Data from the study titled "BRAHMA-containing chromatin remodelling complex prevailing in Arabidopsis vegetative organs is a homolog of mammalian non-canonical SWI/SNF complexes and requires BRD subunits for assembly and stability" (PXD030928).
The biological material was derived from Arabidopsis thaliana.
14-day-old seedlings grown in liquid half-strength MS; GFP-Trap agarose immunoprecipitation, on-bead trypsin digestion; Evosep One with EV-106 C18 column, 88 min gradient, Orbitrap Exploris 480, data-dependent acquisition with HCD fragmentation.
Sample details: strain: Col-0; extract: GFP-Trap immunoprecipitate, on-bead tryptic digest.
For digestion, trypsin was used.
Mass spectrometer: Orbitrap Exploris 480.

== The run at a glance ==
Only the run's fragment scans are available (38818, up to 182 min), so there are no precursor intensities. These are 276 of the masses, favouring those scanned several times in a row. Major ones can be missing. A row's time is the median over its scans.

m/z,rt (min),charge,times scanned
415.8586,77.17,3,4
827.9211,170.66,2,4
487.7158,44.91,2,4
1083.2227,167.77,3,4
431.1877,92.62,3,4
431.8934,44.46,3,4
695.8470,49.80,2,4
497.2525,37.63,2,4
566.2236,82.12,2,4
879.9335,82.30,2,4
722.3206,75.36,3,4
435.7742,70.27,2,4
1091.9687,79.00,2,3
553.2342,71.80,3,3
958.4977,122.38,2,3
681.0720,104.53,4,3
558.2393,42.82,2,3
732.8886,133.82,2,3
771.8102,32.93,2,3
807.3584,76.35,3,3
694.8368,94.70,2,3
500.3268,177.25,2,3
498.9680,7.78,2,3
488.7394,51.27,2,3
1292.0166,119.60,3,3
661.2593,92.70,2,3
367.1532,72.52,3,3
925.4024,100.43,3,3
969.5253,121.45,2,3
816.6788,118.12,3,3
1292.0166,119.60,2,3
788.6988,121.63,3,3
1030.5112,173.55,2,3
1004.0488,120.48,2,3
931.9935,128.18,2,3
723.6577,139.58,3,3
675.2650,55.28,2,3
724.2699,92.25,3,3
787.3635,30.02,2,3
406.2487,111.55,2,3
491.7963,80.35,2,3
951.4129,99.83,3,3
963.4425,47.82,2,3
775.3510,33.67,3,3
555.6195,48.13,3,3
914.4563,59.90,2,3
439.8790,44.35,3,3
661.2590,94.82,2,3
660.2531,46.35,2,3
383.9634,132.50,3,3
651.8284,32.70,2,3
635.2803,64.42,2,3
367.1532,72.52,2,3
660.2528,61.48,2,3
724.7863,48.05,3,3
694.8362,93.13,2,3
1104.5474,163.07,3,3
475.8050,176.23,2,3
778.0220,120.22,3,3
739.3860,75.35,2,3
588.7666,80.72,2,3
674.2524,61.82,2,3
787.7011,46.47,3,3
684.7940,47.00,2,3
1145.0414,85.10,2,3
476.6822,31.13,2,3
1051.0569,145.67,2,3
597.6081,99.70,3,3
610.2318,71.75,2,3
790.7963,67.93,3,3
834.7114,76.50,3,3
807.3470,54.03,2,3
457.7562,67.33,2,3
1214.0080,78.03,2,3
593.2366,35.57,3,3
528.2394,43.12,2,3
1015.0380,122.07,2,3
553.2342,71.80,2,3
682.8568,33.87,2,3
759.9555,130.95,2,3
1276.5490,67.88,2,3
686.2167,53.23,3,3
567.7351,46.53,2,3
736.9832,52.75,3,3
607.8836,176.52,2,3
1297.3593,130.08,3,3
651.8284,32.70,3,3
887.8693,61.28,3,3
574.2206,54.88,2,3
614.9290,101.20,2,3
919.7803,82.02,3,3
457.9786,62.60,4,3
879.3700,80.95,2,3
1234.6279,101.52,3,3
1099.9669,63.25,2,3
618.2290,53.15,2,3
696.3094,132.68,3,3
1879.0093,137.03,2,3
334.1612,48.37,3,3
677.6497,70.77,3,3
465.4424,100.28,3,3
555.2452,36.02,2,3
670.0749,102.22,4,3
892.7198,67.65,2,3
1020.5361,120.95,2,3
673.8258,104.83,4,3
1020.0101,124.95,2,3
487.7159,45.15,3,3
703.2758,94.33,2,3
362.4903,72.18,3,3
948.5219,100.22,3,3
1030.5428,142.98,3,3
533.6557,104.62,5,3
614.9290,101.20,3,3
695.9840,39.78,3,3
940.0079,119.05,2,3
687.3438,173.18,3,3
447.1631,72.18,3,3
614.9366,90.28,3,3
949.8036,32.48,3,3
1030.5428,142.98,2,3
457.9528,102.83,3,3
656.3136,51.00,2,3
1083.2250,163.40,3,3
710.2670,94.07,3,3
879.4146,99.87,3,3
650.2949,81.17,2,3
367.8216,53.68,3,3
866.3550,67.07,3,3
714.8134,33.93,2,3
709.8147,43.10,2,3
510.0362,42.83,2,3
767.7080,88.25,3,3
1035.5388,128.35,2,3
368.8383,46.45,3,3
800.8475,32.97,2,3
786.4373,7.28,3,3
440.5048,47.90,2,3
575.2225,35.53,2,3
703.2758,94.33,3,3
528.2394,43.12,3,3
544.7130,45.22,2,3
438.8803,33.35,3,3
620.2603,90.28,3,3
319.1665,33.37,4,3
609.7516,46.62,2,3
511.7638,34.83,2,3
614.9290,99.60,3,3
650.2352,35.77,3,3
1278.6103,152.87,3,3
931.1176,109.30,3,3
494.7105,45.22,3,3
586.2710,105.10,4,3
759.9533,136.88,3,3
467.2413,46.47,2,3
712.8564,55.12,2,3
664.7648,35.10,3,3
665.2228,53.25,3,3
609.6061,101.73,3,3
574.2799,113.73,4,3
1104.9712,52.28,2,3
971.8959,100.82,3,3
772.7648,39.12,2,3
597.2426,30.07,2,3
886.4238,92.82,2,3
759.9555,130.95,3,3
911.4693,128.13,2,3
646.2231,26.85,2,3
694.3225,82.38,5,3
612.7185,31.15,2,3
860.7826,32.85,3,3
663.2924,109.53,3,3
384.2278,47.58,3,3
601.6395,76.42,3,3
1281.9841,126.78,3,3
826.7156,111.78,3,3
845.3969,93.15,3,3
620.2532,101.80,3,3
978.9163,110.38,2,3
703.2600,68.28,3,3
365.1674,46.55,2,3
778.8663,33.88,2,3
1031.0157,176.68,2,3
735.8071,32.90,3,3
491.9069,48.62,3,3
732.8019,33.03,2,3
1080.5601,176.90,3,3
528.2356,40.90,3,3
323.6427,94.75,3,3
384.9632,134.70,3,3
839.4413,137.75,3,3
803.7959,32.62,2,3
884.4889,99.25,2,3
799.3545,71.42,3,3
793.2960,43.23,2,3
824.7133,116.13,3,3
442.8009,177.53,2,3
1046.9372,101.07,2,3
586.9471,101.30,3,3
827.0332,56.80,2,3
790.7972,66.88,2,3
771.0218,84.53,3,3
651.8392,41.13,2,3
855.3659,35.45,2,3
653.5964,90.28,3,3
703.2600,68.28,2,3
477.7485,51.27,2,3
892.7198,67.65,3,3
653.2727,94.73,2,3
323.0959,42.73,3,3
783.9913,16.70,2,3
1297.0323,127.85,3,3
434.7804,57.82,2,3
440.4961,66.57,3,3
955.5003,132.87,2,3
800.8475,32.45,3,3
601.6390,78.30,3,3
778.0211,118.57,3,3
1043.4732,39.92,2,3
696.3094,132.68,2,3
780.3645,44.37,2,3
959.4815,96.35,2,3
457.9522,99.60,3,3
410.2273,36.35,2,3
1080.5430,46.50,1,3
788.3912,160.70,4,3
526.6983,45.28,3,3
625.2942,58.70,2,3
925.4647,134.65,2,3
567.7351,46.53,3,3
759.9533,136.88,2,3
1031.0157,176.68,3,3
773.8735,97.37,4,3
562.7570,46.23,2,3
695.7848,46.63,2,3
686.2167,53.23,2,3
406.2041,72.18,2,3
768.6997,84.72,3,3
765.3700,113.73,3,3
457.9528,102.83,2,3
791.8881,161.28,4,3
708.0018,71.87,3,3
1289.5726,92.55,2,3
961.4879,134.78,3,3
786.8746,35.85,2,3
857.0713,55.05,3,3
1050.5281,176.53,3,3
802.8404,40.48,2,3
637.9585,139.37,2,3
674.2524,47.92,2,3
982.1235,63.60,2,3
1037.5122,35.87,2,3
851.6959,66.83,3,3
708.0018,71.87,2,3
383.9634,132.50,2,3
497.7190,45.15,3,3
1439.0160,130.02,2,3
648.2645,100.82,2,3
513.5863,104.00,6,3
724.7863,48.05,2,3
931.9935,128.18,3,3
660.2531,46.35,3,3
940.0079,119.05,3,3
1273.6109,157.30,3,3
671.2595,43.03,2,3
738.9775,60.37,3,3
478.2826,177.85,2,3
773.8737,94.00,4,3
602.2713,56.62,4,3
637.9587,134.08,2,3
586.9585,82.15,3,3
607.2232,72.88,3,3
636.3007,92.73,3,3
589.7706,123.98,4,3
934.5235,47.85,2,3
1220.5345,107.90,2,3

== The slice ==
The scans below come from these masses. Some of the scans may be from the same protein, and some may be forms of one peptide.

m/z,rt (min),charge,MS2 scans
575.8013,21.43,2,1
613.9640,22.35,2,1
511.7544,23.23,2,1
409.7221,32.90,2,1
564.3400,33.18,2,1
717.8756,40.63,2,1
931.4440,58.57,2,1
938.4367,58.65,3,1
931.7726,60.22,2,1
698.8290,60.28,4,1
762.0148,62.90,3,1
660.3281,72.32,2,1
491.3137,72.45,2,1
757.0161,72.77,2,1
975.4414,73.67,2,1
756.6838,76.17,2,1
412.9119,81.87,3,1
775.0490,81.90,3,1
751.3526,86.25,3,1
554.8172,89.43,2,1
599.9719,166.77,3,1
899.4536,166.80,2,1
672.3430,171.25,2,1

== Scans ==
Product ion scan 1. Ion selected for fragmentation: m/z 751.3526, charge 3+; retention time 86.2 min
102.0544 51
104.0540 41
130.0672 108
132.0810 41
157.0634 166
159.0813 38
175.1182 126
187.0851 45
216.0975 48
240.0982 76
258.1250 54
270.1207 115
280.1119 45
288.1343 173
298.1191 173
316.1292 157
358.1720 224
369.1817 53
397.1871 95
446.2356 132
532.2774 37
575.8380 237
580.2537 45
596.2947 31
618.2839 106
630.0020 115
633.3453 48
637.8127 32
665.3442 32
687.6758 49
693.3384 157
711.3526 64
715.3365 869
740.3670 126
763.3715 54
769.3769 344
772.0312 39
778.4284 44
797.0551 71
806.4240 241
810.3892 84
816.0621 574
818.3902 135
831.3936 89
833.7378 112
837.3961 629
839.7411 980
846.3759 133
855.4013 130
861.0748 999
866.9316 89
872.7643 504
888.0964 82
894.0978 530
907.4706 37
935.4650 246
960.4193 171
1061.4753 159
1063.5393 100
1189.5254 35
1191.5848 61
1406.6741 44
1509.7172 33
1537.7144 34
Ranking:
1. YREMLLEQQTNMPGDAAER (99%)
Source protein: ATP-dependent helicase BRM (BRM, Q6EVK6)
Peak labels: 715.3365 (y(7)+) | 837.3961 (b(14)-H2O++) | 935.4650 (b(7)+) | 806.4240 (b(6)+) | 358.1720 (y(7)++) | 960.4193 (y(9)+) | 1061.4753 (y(10)+) | 693.3384 (b(5)+) | 846.3759 (y(8)+) | 446.2356 (y(4)+) | 175.1182 (y(1)+) | 618.2839 (y(6)+) | 1191.5848 (b(9)+) | 102.0544 (imm E) | 580.2537 (b(4)+) | 1406.6741 (b(11)+) | 778.4284 (a(6)+) | 104.0540 (imm M) | 907.4706 (a(7)+) | 1189.5254 (y(11)+) | 1537.7144 (b(12)+) | 1509.7172 (a(12)+) | 637.8127 (b(10)-H2O++) | 665.3442 (a(5)+) | 596.2947 (b(9)++)

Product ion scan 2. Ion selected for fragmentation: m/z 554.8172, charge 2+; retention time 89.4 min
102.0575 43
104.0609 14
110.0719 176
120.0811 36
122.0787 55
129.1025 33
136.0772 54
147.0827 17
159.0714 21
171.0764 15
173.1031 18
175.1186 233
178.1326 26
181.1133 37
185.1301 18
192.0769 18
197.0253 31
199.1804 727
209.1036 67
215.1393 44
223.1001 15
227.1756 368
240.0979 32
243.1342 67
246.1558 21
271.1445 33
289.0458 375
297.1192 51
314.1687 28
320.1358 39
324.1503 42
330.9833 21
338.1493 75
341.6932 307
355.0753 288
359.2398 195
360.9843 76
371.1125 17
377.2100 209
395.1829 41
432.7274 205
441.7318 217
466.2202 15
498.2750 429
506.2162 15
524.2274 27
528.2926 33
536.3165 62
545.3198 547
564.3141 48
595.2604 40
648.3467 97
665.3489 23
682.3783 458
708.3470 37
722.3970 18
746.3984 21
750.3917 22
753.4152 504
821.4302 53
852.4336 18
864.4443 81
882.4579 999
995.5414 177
Ranking:
1. LLEAHWAIR (99%)
Source protein: ATP-dependent helicase BRM (BRM, Q6EVK6)
Peak labels: 882.4579 (y(7)+) | 199.1804 (a(2)+) | 545.3198 (y(4)+) | 753.4152 (y(6)+) | 682.3783 (y(5)+) | 498.2750 (y(8)++) | 227.1756 (b(2)+) | 341.6932 (y(5)++) | 175.1186 (y(1)+) | 441.7318 (y(7)++) | 377.2100 (y(6)++) | 432.7274 (y(7)-H2O++) | 359.2398 (y(3)+) | 995.5414 (y(8)+) | 110.0719 (imm H) | 864.4443 (y(7)-H2O+) | 243.1342 (internal LE) | 209.1036 (internal AH) | 536.3165 (a(5)+) | 821.4302 (b(7)+) | 564.3141 (b(5)+) | 215.1393 (internal LE-CO) | 395.1829 (internal AHW) | 528.2926 (y(4)-NH3+) | 314.1687 (internal LEA) | 524.2274 (internal EAHW) | 665.3489 (y(5)-NH3+) | 750.3917 (b(6)+) | 185.1301 (internal AI) | 722.3970 (a(6)+) | 466.2202 (internal AHWA)

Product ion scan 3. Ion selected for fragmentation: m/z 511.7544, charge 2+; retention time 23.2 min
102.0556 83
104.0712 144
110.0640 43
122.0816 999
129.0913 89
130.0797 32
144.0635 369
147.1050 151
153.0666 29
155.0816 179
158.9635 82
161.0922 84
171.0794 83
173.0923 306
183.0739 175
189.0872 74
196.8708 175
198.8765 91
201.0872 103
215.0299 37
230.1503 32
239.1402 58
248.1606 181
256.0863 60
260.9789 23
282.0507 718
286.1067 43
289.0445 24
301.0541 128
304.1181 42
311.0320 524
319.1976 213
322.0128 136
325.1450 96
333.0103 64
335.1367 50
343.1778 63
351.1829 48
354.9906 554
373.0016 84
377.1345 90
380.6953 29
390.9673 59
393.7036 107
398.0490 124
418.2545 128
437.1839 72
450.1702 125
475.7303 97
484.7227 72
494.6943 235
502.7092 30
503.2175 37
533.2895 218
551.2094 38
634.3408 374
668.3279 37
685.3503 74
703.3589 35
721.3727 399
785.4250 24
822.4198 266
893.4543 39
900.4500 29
Ranking:
1. EATSTDVATK (99%)
Source protein: ATP-dependent helicase BRM (BRM, Q6EVK6)
Peak labels: 721.3727 (y(7)+) | 634.3408 (y(6)+) | 173.0923 (a(2)+) | 822.4198 (y(8)+) | 533.2895 (y(5)+) | 319.1976 (y(3)+) | 248.1606 (y(2)+) | 183.0739 (b(2)-H2O+) | 201.0872 (b(2)+) | 102.0556 (a(1)+) | 893.4543 (y(9)+) | 703.3589 (y(7)-H2O+) | 230.1503 (y(2)-H2O+)

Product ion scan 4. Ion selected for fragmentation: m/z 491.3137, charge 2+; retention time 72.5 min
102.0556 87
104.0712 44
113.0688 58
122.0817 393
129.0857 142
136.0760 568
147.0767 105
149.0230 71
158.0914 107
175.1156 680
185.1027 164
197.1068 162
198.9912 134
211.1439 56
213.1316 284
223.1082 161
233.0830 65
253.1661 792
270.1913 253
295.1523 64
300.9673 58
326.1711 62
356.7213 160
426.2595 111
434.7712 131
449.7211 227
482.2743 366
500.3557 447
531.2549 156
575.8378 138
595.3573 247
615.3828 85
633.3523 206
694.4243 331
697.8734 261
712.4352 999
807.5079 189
Ranking:
1. IRPDLVLR (99%)
Source protein: ATP-dependent helicase BRM (BRM, Q6EVK6)
Peak labels: 712.4352 (y(6)+) | 253.1661 (b(2)-NH3+) | 500.3557 (y(4)+) | 482.2743 (b(4)+) | 694.4243 (b(6)+) | 270.1913 (b(2)+) | 595.3573 (b(5)+) | 807.5079 (b(7)+) | 356.7213 (y(6)++) | 434.7712 (y(7)++) | 426.2595 (y(7)-NH3++) | 158.0914 (y(1)-NH3+) | 615.3828 (y(5)+) | 326.1711 (internal PDL)

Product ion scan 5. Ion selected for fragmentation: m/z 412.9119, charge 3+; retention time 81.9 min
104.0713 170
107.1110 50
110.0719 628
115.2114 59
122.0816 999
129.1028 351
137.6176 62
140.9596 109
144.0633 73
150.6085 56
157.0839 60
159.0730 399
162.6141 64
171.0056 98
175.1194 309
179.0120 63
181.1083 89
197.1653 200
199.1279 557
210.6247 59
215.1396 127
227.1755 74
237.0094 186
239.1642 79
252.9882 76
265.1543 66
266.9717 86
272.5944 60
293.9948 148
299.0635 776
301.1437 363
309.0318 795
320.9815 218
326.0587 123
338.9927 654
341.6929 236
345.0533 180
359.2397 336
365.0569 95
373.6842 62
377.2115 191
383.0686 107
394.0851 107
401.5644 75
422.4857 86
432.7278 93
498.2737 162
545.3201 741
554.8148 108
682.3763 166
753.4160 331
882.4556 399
Relative to scan 2, the neutral mass is about 128.09 Da heavier. The peaks in common include scan 2's y(3)+, y(4)+, y(5)+, y(5)++, y(6)+, y(6)++, y(7)+ and y(8)++.
Ranking:
1. KLLEAHWAIR (99%)
Source protein: ATP-dependent helicase BRM (BRM, Q6EVK6)
Peak labels: 545.3201 (y(4)+) | 110.0719 (imm H) | 882.4556 (y(7)+) | 359.2397 (y(3)+) | 753.4160 (y(6)+) | 175.1194 (y(1)+) | 341.6929 (y(5)++) | 377.2115 (y(6)++) | 682.3763 (y(5)+) | 498.2737 (y(8)++) | 554.8148 (y(9)++) | 432.7278 (y(7)-H2O++)

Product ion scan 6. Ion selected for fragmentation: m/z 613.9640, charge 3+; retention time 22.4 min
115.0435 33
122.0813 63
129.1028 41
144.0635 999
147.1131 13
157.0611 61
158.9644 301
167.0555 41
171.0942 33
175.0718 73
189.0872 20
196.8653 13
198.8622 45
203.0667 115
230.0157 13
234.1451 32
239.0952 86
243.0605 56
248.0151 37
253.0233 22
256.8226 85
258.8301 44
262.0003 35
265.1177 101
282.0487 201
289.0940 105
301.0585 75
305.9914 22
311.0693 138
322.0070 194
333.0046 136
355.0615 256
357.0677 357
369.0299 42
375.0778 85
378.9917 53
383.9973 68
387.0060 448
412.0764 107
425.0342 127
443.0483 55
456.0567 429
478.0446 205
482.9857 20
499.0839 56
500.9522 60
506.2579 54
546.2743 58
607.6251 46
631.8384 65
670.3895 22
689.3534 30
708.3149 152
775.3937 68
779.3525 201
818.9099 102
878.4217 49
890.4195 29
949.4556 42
Ranking:
1. SDSTADKGKAVASDGSQSK as its M+1 isotope (99%)
Source protein: ATP-dependent helicase BRM (BRM, Q6EVK6)
Peak labels: 779.3525 (y(8)+) | 708.3149 (y(7)+) | 203.0667 (b(2)+) | 818.9099 (y(17)++) | 175.0718 (a(2)+) | 775.3937 (y(16)++) | 631.8384 (y(13)++) | 546.2743 (y(17)+++) | 506.2579 (y(5)+) | 878.4217 (y(9)+) | 607.6251 (p-H2O+++) | 949.4556 (y(10)+) | 129.1028 (y(1)-H2O+) | 234.1451 (y(2)+) | 689.3534 (y(14)++) | 890.4195 (b(9)+) | 147.1131 (y(1)+)

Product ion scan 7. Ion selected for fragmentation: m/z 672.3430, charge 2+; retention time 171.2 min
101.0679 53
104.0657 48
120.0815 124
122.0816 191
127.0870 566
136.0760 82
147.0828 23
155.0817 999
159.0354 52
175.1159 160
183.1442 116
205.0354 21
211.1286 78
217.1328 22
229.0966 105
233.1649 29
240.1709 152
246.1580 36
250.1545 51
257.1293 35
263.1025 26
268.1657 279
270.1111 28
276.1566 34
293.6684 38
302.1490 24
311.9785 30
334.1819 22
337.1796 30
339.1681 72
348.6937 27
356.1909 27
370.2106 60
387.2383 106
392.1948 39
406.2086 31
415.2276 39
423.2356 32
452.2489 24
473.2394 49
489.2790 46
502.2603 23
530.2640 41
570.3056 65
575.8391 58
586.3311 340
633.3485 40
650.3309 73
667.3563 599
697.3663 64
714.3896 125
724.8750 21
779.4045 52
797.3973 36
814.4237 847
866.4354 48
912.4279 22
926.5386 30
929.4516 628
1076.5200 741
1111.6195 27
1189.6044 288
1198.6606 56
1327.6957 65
Ranking:
1. GPLFDFPFFTR (99%)
Source protein: ATP-dependent helicase BRM (BRM, Q6EVK6)
Peak labels: 155.0817 (b(2)+) | 814.4237 (y(6)+) | 1076.5200 (y(8)+) | 929.4516 (y(7)+) | 667.3563 (y(5)+) | 127.0870 (a(2)+) | 1189.6044 (y(9)+) | 268.1657 (b(3)+) | 240.1709 (a(3)+) | 120.0815 (imm F) | 650.3309 (y(5)-NH3+) | 570.3056 (y(4)+) | 250.1545 (b(3)-H2O+) | 473.2394 (internal PLFD) | 530.2640 (b(5)+) | 392.1948 (internal FPF) | 797.3973 (y(6)-NH3+) | 423.2356 (y(3)+) | 406.2086 (y(3)-NH3+) | 263.1025 (internal FD) | 912.4279 (y(7)-NH3+) | 334.1819 (y(5)++)

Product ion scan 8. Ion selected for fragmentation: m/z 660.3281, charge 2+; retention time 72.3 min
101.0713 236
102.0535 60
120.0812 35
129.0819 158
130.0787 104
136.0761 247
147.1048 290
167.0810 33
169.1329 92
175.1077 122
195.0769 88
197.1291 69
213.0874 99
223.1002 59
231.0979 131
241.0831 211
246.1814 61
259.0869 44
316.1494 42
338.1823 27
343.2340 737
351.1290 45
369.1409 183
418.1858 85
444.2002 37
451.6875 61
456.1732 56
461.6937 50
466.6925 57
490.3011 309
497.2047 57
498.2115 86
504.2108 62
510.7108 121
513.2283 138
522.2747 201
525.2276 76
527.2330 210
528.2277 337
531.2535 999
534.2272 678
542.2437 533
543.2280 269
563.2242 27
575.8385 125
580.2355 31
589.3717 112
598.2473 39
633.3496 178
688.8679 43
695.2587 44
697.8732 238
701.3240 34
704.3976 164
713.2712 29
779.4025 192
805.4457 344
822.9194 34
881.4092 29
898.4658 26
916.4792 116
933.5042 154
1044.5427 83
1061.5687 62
Ranking:
1. EEQQTDVFPVK (99%)
Source protein: ATP-dependent helicase BRM (BRM, Q6EVK6)
Peak labels: 343.2340 (y(3)+) | 805.4457 (y(7)+) | 490.3011 (y(4)+) | 101.0713 (imm Q) | 241.0831 (b(2)-H2O+) | 522.2747 (y(9)-H2O++) | 369.1409 (b(3)-H2O+) | 704.3976 (y(6)+) | 933.5042 (y(8)+) | 231.0979 (a(2)+) | 916.4792 (y(8)-NH3+) | 589.3717 (y(5)+) | 1044.5427 (y(9)-NH3+) | 1061.5687 (y(9)+) | 246.1814 (y(2)+) | 102.0535 (a(1)+) | 316.1494 (internal TDV) | 598.2473 (b(5)-H2O+) | 120.0812 (imm F) | 713.2712 (b(6)-H2O+)

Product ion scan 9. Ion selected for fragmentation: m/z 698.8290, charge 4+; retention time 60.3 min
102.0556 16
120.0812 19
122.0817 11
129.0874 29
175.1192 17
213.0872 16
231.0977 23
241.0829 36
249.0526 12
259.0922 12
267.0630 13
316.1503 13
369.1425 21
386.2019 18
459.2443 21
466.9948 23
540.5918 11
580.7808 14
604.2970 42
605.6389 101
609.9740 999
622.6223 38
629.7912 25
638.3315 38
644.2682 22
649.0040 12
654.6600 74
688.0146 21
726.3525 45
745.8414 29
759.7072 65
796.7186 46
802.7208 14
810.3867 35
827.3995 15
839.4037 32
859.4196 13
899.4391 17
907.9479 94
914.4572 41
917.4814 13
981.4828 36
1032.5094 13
Ranking:
1. EEQQ[Deamidated]TDVFPVKSDQGADSSTQKNPR (70%)
2. EEQ[Deamidated]QTDVFPVKSDQGADSSTQKNPR (15%)
3. EEQQTDVFPVKSDQGADSSTQKNPR as its M+1 isotope (5%)
The extra dalton could be deamidation or an isotope peak.
Source protein: ATP-dependent helicase BRM (BRM, Q6EVK6)
Peak labels for the leading candidate: 605.6389 (y(17)+++) | 907.9479 (y(17)++) | 654.6600 (y(18)+++) | 759.7072 (y(21)+++) | 981.4828 (y(18)++) | 241.0829 (b(2)-H2O+) | 745.8414 (y(14)++) | 231.0977 (a(2)+) | 459.2443 (y(8)++) | 369.1425 (b(3)-H2O+) | 120.0812 (imm F) | 175.1192 (y(1)+) | 899.4391 (y(17)-NH3++) | 102.0556 (a(1)+) | 802.7208 (y(22)+++) | 580.7808 (y(11)++) | 859.4196 (y(16)++) | 1032.5094 (y(9)+) | 917.4814 (y(8)+) | 316.1503 (internal TDV) | 259.0922 (b(2)+)

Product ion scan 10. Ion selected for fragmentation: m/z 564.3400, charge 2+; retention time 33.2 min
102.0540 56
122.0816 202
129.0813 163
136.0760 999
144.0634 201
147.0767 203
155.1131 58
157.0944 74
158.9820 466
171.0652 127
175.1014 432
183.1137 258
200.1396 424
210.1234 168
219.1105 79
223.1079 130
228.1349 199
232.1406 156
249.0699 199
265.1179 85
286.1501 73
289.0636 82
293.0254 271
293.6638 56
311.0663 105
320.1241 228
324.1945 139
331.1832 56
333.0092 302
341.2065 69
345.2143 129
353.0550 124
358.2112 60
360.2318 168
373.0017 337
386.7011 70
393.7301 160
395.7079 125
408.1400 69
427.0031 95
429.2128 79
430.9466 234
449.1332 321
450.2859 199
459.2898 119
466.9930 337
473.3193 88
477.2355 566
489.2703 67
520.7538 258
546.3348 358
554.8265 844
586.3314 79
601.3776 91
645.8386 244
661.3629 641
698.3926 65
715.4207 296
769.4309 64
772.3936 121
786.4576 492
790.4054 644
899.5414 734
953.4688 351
Ranking:
1. QVLANQKAVR as its M+1 isotope (99%)
Source protein: ATP-dependent helicase BRM (BRM, Q6EVK6)
Peak labels: 899.5414 (y(8)+) | 786.4576 (y(7)+) | 200.1396 (a(2)+) | 715.4207 (y(6)+) | 228.1349 (b(2)+) | 210.1234 (b(2)-H2O+) | 393.7301 (y(7)++) | 324.1945 (b(3)-NH3+) | 601.3776 (y(5)+) | 473.3193 (y(4)+) | 698.3926 (y(6)-NH3+) | 769.4309 (y(7)-NH3+) | 358.2112 (y(6)++)

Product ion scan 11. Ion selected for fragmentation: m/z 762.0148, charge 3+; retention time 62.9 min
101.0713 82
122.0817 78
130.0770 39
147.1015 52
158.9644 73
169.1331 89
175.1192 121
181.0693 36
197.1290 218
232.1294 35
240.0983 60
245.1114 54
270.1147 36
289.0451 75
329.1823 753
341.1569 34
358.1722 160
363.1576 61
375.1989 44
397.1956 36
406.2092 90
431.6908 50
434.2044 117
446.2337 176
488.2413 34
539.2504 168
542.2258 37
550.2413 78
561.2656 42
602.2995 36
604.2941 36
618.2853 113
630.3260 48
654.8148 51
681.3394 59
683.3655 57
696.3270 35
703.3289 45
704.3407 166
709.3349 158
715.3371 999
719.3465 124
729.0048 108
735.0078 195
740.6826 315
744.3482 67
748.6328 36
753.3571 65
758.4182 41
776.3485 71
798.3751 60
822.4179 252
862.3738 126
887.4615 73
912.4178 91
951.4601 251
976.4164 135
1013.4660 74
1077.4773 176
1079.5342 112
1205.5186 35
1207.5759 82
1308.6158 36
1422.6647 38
Against scan 1, the neutral mass is about 31.99 Da heavier. Recurring here: scan 1's y(1)+, y(4)+, y(6)+, y(7)+ and y(7)++.
Ranking:
1. YREM[Oxidation]LLEQQTNM[Oxidation]PGDAAER (99%)
Source protein: ATP-dependent helicase BRM (BRM, Q6EVK6)
Peak labels: 715.3371 (y(7)+) | 740.6826 (p-CH4SO+++) | 822.4179 (b(6)+) | 951.4601 (b(7)+) | 446.2337 (y(4)+) | 358.1722 (y(7)++) | 709.3349 (b(5)+) | 976.4164 (y(9)+) | 862.3738 (y(8)+) | 175.1192 (y(1)+) | 618.2853 (y(6)+) | 912.4178 (y(9)-CH4SO+) | 1207.5759 (b(9)+) | 101.0713 (imm Q) | 1013.4660 (y(10)-CH4SO+) | 887.4615 (b(7)-CH4SO+) | 776.3485 (b(12)-H2O++) | 798.3751 (y(8)-CH4SO+) | 681.3394 (a(5)+) | 654.8148 (b(10)++) | 431.6908 (y(8)++) | 703.3289 (b(11)-NH3++) | 375.1989 (y(3)+) | 561.2656 (y(5)+) | 758.4182 (b(6)-CH4SO+) | 1422.6647 (b(11)+) | 604.2941 (b(9)++) | 1308.6158 (b(10)+) | 1205.5186 (y(11)+)

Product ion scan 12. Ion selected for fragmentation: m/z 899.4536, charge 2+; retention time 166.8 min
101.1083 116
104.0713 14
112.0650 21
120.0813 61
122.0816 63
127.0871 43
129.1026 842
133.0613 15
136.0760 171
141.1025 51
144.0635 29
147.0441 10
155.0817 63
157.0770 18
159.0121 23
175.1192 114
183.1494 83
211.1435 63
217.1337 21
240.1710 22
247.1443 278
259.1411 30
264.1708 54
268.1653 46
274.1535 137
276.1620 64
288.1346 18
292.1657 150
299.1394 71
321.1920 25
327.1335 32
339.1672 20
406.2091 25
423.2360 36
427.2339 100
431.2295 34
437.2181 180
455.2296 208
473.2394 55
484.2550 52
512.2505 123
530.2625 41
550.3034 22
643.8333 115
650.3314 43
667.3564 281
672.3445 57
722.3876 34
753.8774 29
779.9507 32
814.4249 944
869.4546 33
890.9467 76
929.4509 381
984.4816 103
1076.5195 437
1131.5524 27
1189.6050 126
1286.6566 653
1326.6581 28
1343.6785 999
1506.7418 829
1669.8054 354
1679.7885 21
Compared with scan 7, this peptide measures about 454.22 Da heavier. Recurring here: scan 7's y(3)+, y(5)+, y(6)+, y(7)+, y(8)+ and y(9)+. Shifted by that mass: scan 7's b(3)+ to 722.3876 (b(6)+ here), b(5)+ to 984.4816 (b(8)+ here).
Ranking:
1. KYYGPLFDFPFFTR (99%)
Source protein: ATP-dependent helicase BRM (BRM, Q6EVK6)
Peak labels: 1343.6785 (y(11)+) | 814.4249 (y(6)+) | 1506.7418 (y(12)+) | 1286.6566 (y(10)+) | 1076.5195 (y(8)+) | 929.4509 (y(7)+) | 1669.8054 (y(13)+) | 667.3564 (y(5)+) | 455.2296 (b(3)+) | 437.2181 (b(3)-H2O+) | 136.0760 (imm Y) | 292.1657 (b(2)+) | 274.1535 (b(2)-H2O+) | 1189.6050 (y(9)+) | 512.2505 (b(4)+) | 101.1083 (a(1)+) | 643.8333 (y(10)++) | 175.1192 (y(1)+) | 984.4816 (b(8)+) | 427.2339 (a(3)+) | 183.1494 (internal PL-CO) | 890.9467 (p-NH3++) | 299.1394 (internal YY-CO) | 155.0817 (internal GP) | 211.1435 (internal PL) | 120.0813 (imm F) | 672.3445 (y(11)++) | 473.2394 (internal PLFD) | 264.1708 (a(2)+) | 484.2550 (a(4)+) | 268.1653 (internal GPL) | 650.3314 (y(5)-NH3+) | 127.0871 (internal GP-CO) | 423.2360 (y(3)+) | 431.2295 (internal YGPL) | 722.3876 (b(6)+) | 869.4546 (b(7)+) | 327.1335 (internal YY) | 259.1411 (y(2)-NH3+) | 753.8774 (y(12)++) | 1326.6581 (y(11)-NH3+) | 1131.5524 (b(9)+) | 406.2091 (y(3)-NH3+)

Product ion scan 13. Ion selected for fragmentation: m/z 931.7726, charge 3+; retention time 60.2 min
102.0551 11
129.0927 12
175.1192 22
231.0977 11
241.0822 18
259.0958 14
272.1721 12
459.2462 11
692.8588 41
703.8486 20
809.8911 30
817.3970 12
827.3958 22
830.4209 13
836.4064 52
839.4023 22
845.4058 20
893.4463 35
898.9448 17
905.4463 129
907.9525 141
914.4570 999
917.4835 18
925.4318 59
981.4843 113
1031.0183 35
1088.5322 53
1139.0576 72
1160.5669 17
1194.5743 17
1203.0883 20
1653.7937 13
Ranking:
1. EEQ[Deamidated]QTDVFPVKSDQGADSSTQKNPR as its M+1 isotope (65%)
2. EEQQTDVFPVKSDQGADSSTQKNPR as its M+2 isotope (15%)
3. EEQQ[Deamidated]TDVFPVKSDQGADSSTQKNPR as its M+1 isotope (5%)
The extra dalton could be deamidation or an isotope peak.
Source protein: ATP-dependent helicase BRM (BRM, Q6EVK6)
Peak labels for the leading candidate: 907.9525 (y(17)++) | 981.4843 (y(18)++) | 1139.0576 (y(21)++) | 925.4318 (p-H2O+++) | 1088.5322 (y(20)++) | 1031.0183 (y(19)++) | 809.8911 (y(15)++) | 175.1192 (y(1)+) | 1203.0883 (y(22)++) | 845.4058 (y(23)+++) | 917.4835 (y(8)+) | 241.0822 (b(2)-H2O+) | 898.9448 (y(17)-H2O++) | 1160.5669 (y(11)+) | 1194.5743 (y(22)-NH3++) | 259.0958 (b(2)+) | 272.1721 (y(2)+) | 231.0977 (a(2)+) | 459.2462 (y(8)++) | 102.0551 (a(1)+)

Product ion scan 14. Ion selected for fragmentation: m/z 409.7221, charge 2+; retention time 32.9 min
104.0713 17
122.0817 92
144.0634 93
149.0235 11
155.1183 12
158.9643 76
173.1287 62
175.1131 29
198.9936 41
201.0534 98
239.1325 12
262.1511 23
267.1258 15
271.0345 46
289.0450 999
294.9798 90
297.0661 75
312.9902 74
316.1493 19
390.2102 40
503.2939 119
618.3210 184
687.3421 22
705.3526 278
Ranking:
1. LSDLQSR (99%)
Source protein: ATP-dependent helicase BRM (BRM, Q6EVK6)
Peak labels: 705.3526 (y(6)+) | 618.3210 (y(5)+) | 503.2939 (y(4)+) | 173.1287 (a(2)+) | 390.2102 (y(3)+) | 262.1511 (y(2)+) | 687.3421 (y(6)-H2O+) | 316.1493 (b(3)+)

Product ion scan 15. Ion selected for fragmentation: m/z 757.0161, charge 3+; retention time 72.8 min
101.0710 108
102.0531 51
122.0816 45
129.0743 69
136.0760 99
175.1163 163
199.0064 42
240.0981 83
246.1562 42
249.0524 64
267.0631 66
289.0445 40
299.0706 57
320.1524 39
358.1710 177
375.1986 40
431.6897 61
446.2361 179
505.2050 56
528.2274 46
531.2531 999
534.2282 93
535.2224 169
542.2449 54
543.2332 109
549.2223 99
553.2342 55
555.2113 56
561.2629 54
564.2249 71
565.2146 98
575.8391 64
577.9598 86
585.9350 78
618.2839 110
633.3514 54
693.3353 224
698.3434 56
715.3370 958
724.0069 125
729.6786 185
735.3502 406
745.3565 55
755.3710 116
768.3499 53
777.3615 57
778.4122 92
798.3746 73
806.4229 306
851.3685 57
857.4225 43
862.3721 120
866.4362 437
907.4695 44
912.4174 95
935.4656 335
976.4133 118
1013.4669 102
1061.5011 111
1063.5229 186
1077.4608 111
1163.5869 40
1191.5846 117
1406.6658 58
Ranking:
1. YREMLLEQQTNM[Oxidation]PGDAAER as its M+1 isotope (99%)
Source protein: ATP-dependent helicase BRM (BRM, Q6EVK6)
Peak labels: 715.3370 (y(7)+) | 735.3502 (p-CH4SO+++) | 935.4656 (b(7)+) | 806.4229 (b(6)+) | 693.3353 (b(5)+) | 1063.5229 (b(8)+) | 446.2361 (y(4)+) | 358.1710 (y(7)++) | 175.1163 (y(1)+) | 862.3721 (y(8)+) | 976.4133 (y(9)+) | 1191.5846 (b(9)+) | 1077.4608 (y(10)+) | 618.2839 (y(6)+) | 101.0710 (imm Q) | 1013.4669 (y(10)-CH4SO+) | 136.0760 (imm Y) | 912.4174 (y(9)-CH4SO+) | 798.3746 (y(8)-CH4SO+) | 431.6897 (y(8)++) | 1406.6658 (b(11)+) | 777.3615 (b(12)++) | 561.2629 (y(5)+) | 768.3499 (b(12)-H2O++) | 907.4695 (a(7)+) | 375.1986 (y(3)+) | 1163.5869 (a(9)+)

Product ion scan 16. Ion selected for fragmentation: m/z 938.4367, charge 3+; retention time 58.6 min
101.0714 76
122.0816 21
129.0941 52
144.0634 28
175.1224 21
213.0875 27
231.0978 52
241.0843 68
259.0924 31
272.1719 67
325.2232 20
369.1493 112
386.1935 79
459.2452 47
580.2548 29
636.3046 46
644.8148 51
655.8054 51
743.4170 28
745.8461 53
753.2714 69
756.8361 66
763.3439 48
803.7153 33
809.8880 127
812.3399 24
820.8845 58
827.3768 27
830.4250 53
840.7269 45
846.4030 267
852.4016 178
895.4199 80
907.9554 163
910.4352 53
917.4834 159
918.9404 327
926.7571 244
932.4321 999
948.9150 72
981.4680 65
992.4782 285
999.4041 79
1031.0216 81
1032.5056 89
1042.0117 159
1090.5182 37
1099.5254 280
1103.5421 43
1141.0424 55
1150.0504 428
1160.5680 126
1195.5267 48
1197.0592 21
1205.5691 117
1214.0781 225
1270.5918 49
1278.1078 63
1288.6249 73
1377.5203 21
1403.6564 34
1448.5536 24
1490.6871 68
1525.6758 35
Ranking:
1. EEQQTDVFPVKSDQGADSSTQKNPR, carrying a sodium ion in place of a proton (+21.982 Da) at an undetermined site (90%)
Source protein: ATP-dependent helicase BRM (BRM, Q6EVK6)
Peak labels: 932.4321 (p-H2O+++) | 1150.0504 (y(21)++) | 1099.5254 (y(20)++) | 1214.0781 (y(22)++) | 907.9554 (y(17)++) | 917.4834 (y(8)+) | 809.8880 (y(15)++) | 1160.5680 (y(11)+) | 1205.5691 (y(22)-NH3++) | 1032.5056 (y(9)+) | 1031.0216 (y(19)++) | 895.4199 (y(24)+++) | 999.4041 (b(8)+) | 101.0714 (imm Q) | 1288.6249 (y(12)+) | 948.9150 (b(17)++) | 753.2714 (b(6)+) | 241.0843 (b(2)-H2O+) | 1490.6871 (y(14)+) | 272.1719 (y(2)+) | 1278.1078 (y(23)++) | 1141.0424 (y(21)-H2O++) | 745.8461 (y(14)++) | 231.0978 (a(2)+) | 644.8148 (y(12)++) | 1195.5267 (b(10)+) | 763.3439 (b(13)++) | 459.2452 (y(8)++) | 636.3046 (y(12)-NH3++) | 1103.5421 (y(10)+) | 1090.5182 (y(20)-H2O++) | 1525.6758 (b(13)+) | 1403.6564 (y(13)+) | 259.0924 (b(2)+) | 743.4170 (y(6)+) | 827.3768 (b(14)++) | 325.2232 (internal PVK)

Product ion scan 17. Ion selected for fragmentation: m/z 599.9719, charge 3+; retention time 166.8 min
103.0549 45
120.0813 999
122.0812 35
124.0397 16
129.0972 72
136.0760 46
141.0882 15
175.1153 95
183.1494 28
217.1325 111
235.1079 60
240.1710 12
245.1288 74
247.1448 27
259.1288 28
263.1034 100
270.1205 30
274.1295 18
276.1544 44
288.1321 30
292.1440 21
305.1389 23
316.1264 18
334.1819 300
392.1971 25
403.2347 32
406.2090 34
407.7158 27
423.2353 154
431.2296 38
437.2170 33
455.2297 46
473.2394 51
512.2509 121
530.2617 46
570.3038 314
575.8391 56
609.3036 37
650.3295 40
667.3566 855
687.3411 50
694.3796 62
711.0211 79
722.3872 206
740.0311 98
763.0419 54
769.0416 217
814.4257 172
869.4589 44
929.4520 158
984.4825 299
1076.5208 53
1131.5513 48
Same neutral mass as scan 12, at another charge and at about the same time. Shared peaks include that scan's b(7)+, b(8)+, b(9)+, y(3)+, y(5)+, y(6)+, y(7)+ and y(8)+.
Ranking:
1. KYYGPLFDFPFFTR (99%)
Source protein: ATP-dependent helicase BRM (BRM, Q6EVK6)
Peak labels: 120.0813 (imm F) | 667.3566 (y(5)+) | 570.3038 (y(4)+) | 334.1819 (y(5)++) | 984.4825 (b(8)+) | 722.3872 (b(6)+) | 814.4257 (y(6)+) | 929.4520 (y(7)+) | 423.2353 (y(3)+) | 512.2509 (b(4)+) | 217.1325 (internal FP-CO) | 263.1034 (internal FD) | 245.1288 (internal FP) | 235.1079 (internal FD-CO) | 1076.5208 (y(8)+) | 473.2394 (internal PLFD) | 1131.5513 (b(9)+) | 455.2297 (b(3)+) | 136.0760 (imm Y) | 869.4589 (b(7)+) | 650.3295 (y(5)-NH3+) | 431.2296 (internal YGPL) | 609.3036 (b(5)+) | 406.2090 (y(3)-NH3+) | 437.2170 (b(3)-H2O+) | 407.7158 (y(6)++) | 392.1971 (internal FPF)

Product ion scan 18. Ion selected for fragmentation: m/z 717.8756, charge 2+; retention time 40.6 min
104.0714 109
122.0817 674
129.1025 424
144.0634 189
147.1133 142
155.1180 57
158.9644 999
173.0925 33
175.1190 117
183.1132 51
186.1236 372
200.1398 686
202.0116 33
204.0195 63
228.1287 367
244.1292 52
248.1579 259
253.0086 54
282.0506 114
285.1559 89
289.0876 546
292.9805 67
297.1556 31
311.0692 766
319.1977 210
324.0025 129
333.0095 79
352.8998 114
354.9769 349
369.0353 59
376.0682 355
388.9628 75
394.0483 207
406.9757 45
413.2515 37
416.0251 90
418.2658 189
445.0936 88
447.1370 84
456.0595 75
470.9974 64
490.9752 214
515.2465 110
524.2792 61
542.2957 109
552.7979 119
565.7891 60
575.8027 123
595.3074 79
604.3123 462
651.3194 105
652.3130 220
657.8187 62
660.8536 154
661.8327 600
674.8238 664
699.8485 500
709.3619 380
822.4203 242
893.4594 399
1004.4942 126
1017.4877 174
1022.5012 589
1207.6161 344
Compared with scan 3, this peptide measures about 412.24 Da heavier. Recurring here: scan 3's y(2)+, y(3)+, y(8)+ and y(9)+.
Ranking:
1. NLGKEATSTDVATK (99%)
Source protein: ATP-dependent helicase BRM (BRM, Q6EVK6)
Peak labels: 200.1398 (a(2)+) | 1022.5012 (y(10)+) | 604.3123 (y(12)++) | 129.1025 (y(1)-H2O+) | 893.4594 (y(9)+) | 709.3619 (p-NH3++) | 1207.6161 (y(12)+) | 248.1579 (y(2)+) | 822.4203 (y(8)+) | 319.1977 (y(3)+) | 418.2658 (y(4)+) | 1017.4877 (b(10)+) | 660.8536 (y(13)++) | 147.1133 (y(1)+) | 1004.4942 (y(10)-H2O+) | 575.8027 (y(11)++) | 542.2957 (b(5)+) | 285.1559 (b(3)+) | 595.3074 (y(12)-H2O++) | 524.2792 (b(5)-H2O+) | 413.2515 (b(4)+)

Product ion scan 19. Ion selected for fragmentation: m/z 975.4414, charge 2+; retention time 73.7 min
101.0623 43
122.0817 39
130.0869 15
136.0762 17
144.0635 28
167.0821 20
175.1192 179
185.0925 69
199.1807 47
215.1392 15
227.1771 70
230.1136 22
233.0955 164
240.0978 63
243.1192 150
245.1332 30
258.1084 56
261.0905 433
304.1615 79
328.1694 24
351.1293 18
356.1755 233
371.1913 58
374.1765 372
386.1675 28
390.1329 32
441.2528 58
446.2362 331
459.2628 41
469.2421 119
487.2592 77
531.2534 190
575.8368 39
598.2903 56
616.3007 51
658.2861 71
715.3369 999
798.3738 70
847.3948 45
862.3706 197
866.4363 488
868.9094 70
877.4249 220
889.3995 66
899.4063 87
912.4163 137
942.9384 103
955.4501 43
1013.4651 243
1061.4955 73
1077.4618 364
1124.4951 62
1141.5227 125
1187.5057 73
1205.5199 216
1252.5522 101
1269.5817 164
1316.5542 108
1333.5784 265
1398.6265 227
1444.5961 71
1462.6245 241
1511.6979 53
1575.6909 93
Ranking:
1. EMLLEQQTNM[Oxidation]PGDAAER as its M+1 isotope (99%)
Source protein: ATP-dependent helicase BRM (BRM, Q6EVK6)
Peak labels: 715.3369 (y(7)+) | 261.0905 (b(2)+) | 374.1765 (b(3)+) | 1077.4618 (y(10)+) | 446.2362 (y(4)+) | 1333.5784 (y(12)+) | 1013.4651 (y(10)-CH4SO+) | 1462.6245 (y(13)+) | 1398.6265 (y(13)-CH4SO+) | 1205.5199 (y(11)+) | 862.3706 (y(8)+) | 175.1192 (y(1)+) | 1269.5817 (y(12)-CH4SO+) | 233.0955 (a(2)+) | 912.4163 (y(9)-CH4SO+) | 1141.5227 (y(11)-CH4SO+) | 1316.5542 (y(12)-NH3+) | 942.9384 (p-CH4SO++) | 304.1615 (y(2)+) | 487.2592 (b(4)+) | 1187.5057 (y(11)-H2O+) | 658.2861 (y(12)-H2O++) | 798.3738 (y(8)-CH4SO+) | 227.1771 (internal LL) | 240.0978 (internal EQ-H2O) | 371.1913 (internal LEQ) | 258.1084 (internal EQ) | 598.2903 (b(5)-H2O+) | 616.3007 (b(5)+) | 199.1807 (internal LL-CO) | 955.4501 (b(8)-H2O+) | 459.2628 (a(4)+) | 245.1332 (internal ML) | 386.1675 (internal EQQ) | 230.1136 (internal QT)

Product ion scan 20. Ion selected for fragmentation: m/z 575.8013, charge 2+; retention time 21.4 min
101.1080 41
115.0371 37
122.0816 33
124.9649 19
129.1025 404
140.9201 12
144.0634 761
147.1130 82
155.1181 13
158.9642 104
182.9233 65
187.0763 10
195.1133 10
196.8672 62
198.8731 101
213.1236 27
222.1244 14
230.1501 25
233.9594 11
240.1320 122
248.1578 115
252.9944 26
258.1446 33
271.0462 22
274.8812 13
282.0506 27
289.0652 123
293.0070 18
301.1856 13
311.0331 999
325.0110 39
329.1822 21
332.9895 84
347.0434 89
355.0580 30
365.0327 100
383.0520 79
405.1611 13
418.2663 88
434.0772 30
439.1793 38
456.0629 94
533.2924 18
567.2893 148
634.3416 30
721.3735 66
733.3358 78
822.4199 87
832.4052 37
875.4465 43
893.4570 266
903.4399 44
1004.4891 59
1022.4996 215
Relative to scan 3, the neutral mass is about 128.09 Da heavier. Shared peaks include that scan's y(2)+, y(5)+, y(6)+, y(7)+, y(8)+ and y(9)+. Shifted by that mass: that scan's b(2)+ to 329.1822 (b(3)+ here).
Ranking:
1. KEATSTDVATK (99%)
Source protein: ATP-dependent helicase BRM (BRM, Q6EVK6)
Peak labels: 129.1025 (y(1)-H2O+) | 893.4570 (y(9)+) | 1022.4996 (y(10)+) | 567.2893 (p-NH3++) | 240.1320 (b(2)-H2O+) | 248.1578 (y(2)+) | 418.2663 (y(4)+) | 822.4199 (y(8)+) | 147.1130 (y(1)+) | 733.3358 (b(7)+) | 721.3735 (y(7)+) | 1004.4891 (b(10)+) | 903.4399 (b(9)+) | 875.4465 (y(9)-H2O+) | 101.1080 (a(1)+) | 832.4052 (b(8)+) | 258.1446 (b(2)+) | 634.3416 (y(6)+) | 230.1501 (a(2)+) | 329.1822 (b(3)+) | 533.2924 (y(5)+) | 405.1611 (internal TSTD) | 301.1856 (a(3)+)

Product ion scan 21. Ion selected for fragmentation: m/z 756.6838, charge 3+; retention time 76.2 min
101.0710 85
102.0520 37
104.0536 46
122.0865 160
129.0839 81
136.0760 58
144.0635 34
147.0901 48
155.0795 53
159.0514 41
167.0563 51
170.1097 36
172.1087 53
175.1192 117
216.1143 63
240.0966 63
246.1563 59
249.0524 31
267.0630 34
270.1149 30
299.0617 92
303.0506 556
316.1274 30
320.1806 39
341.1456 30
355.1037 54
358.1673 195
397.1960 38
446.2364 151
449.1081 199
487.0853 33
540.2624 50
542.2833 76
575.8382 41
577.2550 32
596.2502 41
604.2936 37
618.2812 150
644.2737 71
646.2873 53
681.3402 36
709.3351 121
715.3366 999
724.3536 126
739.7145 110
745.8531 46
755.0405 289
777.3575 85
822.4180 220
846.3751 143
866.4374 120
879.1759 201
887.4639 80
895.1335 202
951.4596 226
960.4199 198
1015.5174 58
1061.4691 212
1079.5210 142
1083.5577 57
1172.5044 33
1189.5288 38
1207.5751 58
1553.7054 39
Against scan 11, this peptide measures about 15.99 Da lighter. The peaks in common include that scan's b(7)+, b(9)+, b(9)++, y(1)+, y(4)+, y(6)+, y(7)+ and y(7)++. Shifted by that mass: that scan's y(8)+ to 846.3751, y(9)+ to 960.4199, y(11)+ to 1189.5288.
Ranking:
1. YREM[Oxidation]LLEQQTNMPGDAAER (99%)
Source protein: ATP-dependent helicase BRM (BRM, Q6EVK6)
Peak labels: 715.3366 (y(7)+) | 951.4596 (b(7)+) | 822.4180 (b(6)+) | 1061.4691 (y(10)+) | 960.4199 (y(9)+) | 358.1673 (y(7)++) | 446.2364 (y(4)+) | 618.2812 (y(6)+) | 846.3751 (y(8)+) | 1079.5210 (b(8)+) | 709.3351 (b(5)+) | 175.1192 (y(1)+) | 777.3575 (b(12)++) | 101.0710 (imm Q) | 887.4639 (b(7)-CH4SO+) | 1015.5174 (b(8)-CH4SO+) | 1207.5751 (b(9)+) | 136.0760 (imm Y) | 155.0795 (internal PG) | 540.2624 (b(8)++) | 104.0536 (imm M) | 596.2502 (b(4)+) | 1553.7054 (b(12)+) | 1189.5288 (y(11)+) | 604.2936 (b(9)++) | 681.3402 (a(5)+) | 1172.5044 (y(11)-NH3+) | 341.1456 (internal PGDA)

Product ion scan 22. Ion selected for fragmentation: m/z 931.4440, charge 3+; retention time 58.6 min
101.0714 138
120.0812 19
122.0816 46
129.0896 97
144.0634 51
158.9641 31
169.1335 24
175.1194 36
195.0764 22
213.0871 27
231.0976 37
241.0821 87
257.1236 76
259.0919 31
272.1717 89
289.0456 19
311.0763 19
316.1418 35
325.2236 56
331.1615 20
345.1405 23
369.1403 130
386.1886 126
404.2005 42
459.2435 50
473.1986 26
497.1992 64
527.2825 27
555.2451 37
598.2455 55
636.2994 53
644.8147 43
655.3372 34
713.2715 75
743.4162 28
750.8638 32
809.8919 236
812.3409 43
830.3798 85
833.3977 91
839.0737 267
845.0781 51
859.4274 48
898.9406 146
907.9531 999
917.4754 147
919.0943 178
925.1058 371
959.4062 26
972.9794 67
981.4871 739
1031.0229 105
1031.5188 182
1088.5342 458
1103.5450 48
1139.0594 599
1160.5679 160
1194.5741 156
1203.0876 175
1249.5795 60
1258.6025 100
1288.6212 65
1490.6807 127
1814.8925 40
Ranking:
1. EEQQTDVFPVKSDQGADSSTQKNPR as its M+1 isotope (99%)
Source protein: ATP-dependent helicase BRM (BRM, Q6EVK6)
Peak labels: 907.9531 (y(17)++) | 981.4871 (y(18)++) | 1139.0594 (y(21)++) | 1088.5342 (y(20)++) | 925.1058 (p-H2O+++) | 809.8919 (y(15)++) | 1031.5188 (y(19)++ isotope) | 1203.0876 (y(22)++) | 1160.5679 (y(11)+) | 917.4754 (y(8)+) | 898.9406 (y(17)-H2O++) | 101.0714 (imm Q) | 369.1403 (b(3)-H2O+) | 1490.6807 (y(14)+) | 1031.0229 (y(19)++) | 1258.6025 (y(23)-NH3++) | 272.1717 (y(2)+) | 241.0821 (b(2)-H2O+) | 257.1236 (internal QQ) | 713.2715 (b(6)-H2O+) | 972.9794 (y(18)-NH3++) | 1288.6212 (y(12)+) | 497.1992 (b(4)-H2O+) | 325.2236 (internal PVK) | 598.2455 (b(5)-H2O+) | 636.2994 (y(12)-NH3++) | 845.0781 (y(23)+++) | 459.2435 (y(8)++) | 859.4274 (y(16)++) | 1103.5450 (y(10)+) | 644.8147 (y(12)++) | 812.3409 (b(7)-H2O+) | 1814.8925 (y(17)+) | 231.0976 (a(2)+) | 175.1194 (y(1)+) | 655.3372 (internal PVKSDQ) | 259.0919 (b(2)+) | 743.4162 (y(6)+) | 527.2825 (internal PVKSD) | 959.4062 (b(8)-H2O+) | 473.1986 (internal QQTD) | 345.1405 (internal QTD) | 331.1615 (internal KSD) | 120.0812 (imm F)

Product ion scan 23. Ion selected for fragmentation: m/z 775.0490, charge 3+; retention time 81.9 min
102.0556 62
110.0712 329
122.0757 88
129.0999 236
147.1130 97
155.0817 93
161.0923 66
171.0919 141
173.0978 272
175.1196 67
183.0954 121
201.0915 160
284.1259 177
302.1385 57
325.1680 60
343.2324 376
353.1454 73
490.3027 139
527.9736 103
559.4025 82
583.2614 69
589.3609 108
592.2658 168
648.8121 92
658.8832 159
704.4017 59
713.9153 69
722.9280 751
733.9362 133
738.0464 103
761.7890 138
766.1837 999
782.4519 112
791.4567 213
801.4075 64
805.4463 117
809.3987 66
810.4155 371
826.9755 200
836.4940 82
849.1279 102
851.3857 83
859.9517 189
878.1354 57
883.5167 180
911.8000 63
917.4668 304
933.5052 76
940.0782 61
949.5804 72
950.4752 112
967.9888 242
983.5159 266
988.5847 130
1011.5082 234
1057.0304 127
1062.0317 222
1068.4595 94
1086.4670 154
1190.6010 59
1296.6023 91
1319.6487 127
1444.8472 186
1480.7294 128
Compared with scan 8, the neutral mass is about 1003.48 Da heavier. The peaks in common include that scan's y(3)+, y(4)+, y(6)+, y(7)+ and y(8)+.
Ranking:
1. EATSTDVATKEEQQTDVFPVK (99%)
Source protein: ATP-dependent helicase BRM (BRM, Q6EVK6)
Peak labels: 343.2324 (y(3)+) | 810.4155 (y(14)++) | 917.4668 (y(16)++) | 967.9888 (y(17)++) | 1011.5082 (y(18)++) | 1062.0317 (y(19)++) | 859.9517 (y(15)++) | 284.1259 (b(3)-H2O+) | 490.3027 (y(4)+) | 1319.6487 (y(11)+) | 805.4463 (y(7)+) | 147.1130 (y(1)+) | 933.5052 (y(8)+) | 801.4075 (y(14)-H2O++) | 102.0556 (a(1)+) | 704.4017 (y(6)+) | 1190.6010 (y(10)+) | 302.1385 (b(3)+)

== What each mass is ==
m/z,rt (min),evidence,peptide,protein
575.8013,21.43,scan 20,KEATSTDVATK,BRM
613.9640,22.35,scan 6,SDSTADKGKAVASDGSQSK as its M+1 isotope,BRM
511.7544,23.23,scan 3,EATSTDVATK,BRM
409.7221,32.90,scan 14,LSDLQSR,BRM
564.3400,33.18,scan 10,QVLANQKAVR as its M+1 isotope,BRM
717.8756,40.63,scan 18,NLGKEATSTDVATK,BRM
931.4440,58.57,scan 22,EEQQTDVFPVKSDQGADSSTQKNPR as its M+1 isotope,BRM
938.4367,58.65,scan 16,EEQQTDVFPVKSDQGADSSTQKNPR with a sodium ion in place of a proton (+21.982 Da) (unlocalised),BRM
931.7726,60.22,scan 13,EEQ[Deamidated]QTDVFPVKSDQGADSSTQKNPR as its M+1 isotope (uncertain),BRM
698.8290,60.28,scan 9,EEQQ[Deamidated]TDVFPVKSDQGADSSTQKNPR (uncertain),BRM
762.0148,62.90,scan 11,YREM[Oxidation]LLEQQTNM[Oxidation]PGDAAER,BRM
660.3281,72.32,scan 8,EEQQTDVFPVK,BRM
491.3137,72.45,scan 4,IRPDLVLR,BRM
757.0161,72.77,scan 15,YREMLLEQQTNM[Oxidation]PGDAAER as its M+1 isotope,BRM
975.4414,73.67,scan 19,EMLLEQQTNM[Oxidation]PGDAAER as its M+1 isotope,BRM
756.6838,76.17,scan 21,YREM[Oxidation]LLEQQTNMPGDAAER,BRM
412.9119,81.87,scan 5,KLLEAHWAIR,BRM
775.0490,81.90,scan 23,EATSTDVATKEEQQTDVFPVK,BRM
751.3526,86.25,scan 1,YREMLLEQQTNMPGDAAER,BRM
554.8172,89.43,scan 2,LLEAHWAIR,BRM
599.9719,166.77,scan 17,KYYGPLFDFPFFTR,BRM
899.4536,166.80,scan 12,KYYGPLFDFPFFTR,BRM
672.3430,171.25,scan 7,GPLFDFPFFTR,BRM

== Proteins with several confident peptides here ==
- Scans 1, 2, 3, 4, 5, 6, 7, 8, 9, 10, 11, 12, 13, 14, 15, 16, 17, 18, 19, 20, 21, 22 and 23: 16 peptides of ATP-dependent helicase BRM (BRM, Q6EVK6). These scans cover residues 574-631, 650-663, 721-728, 738-744, 781-790, 803-812 and 856-874 of its 2193 residues.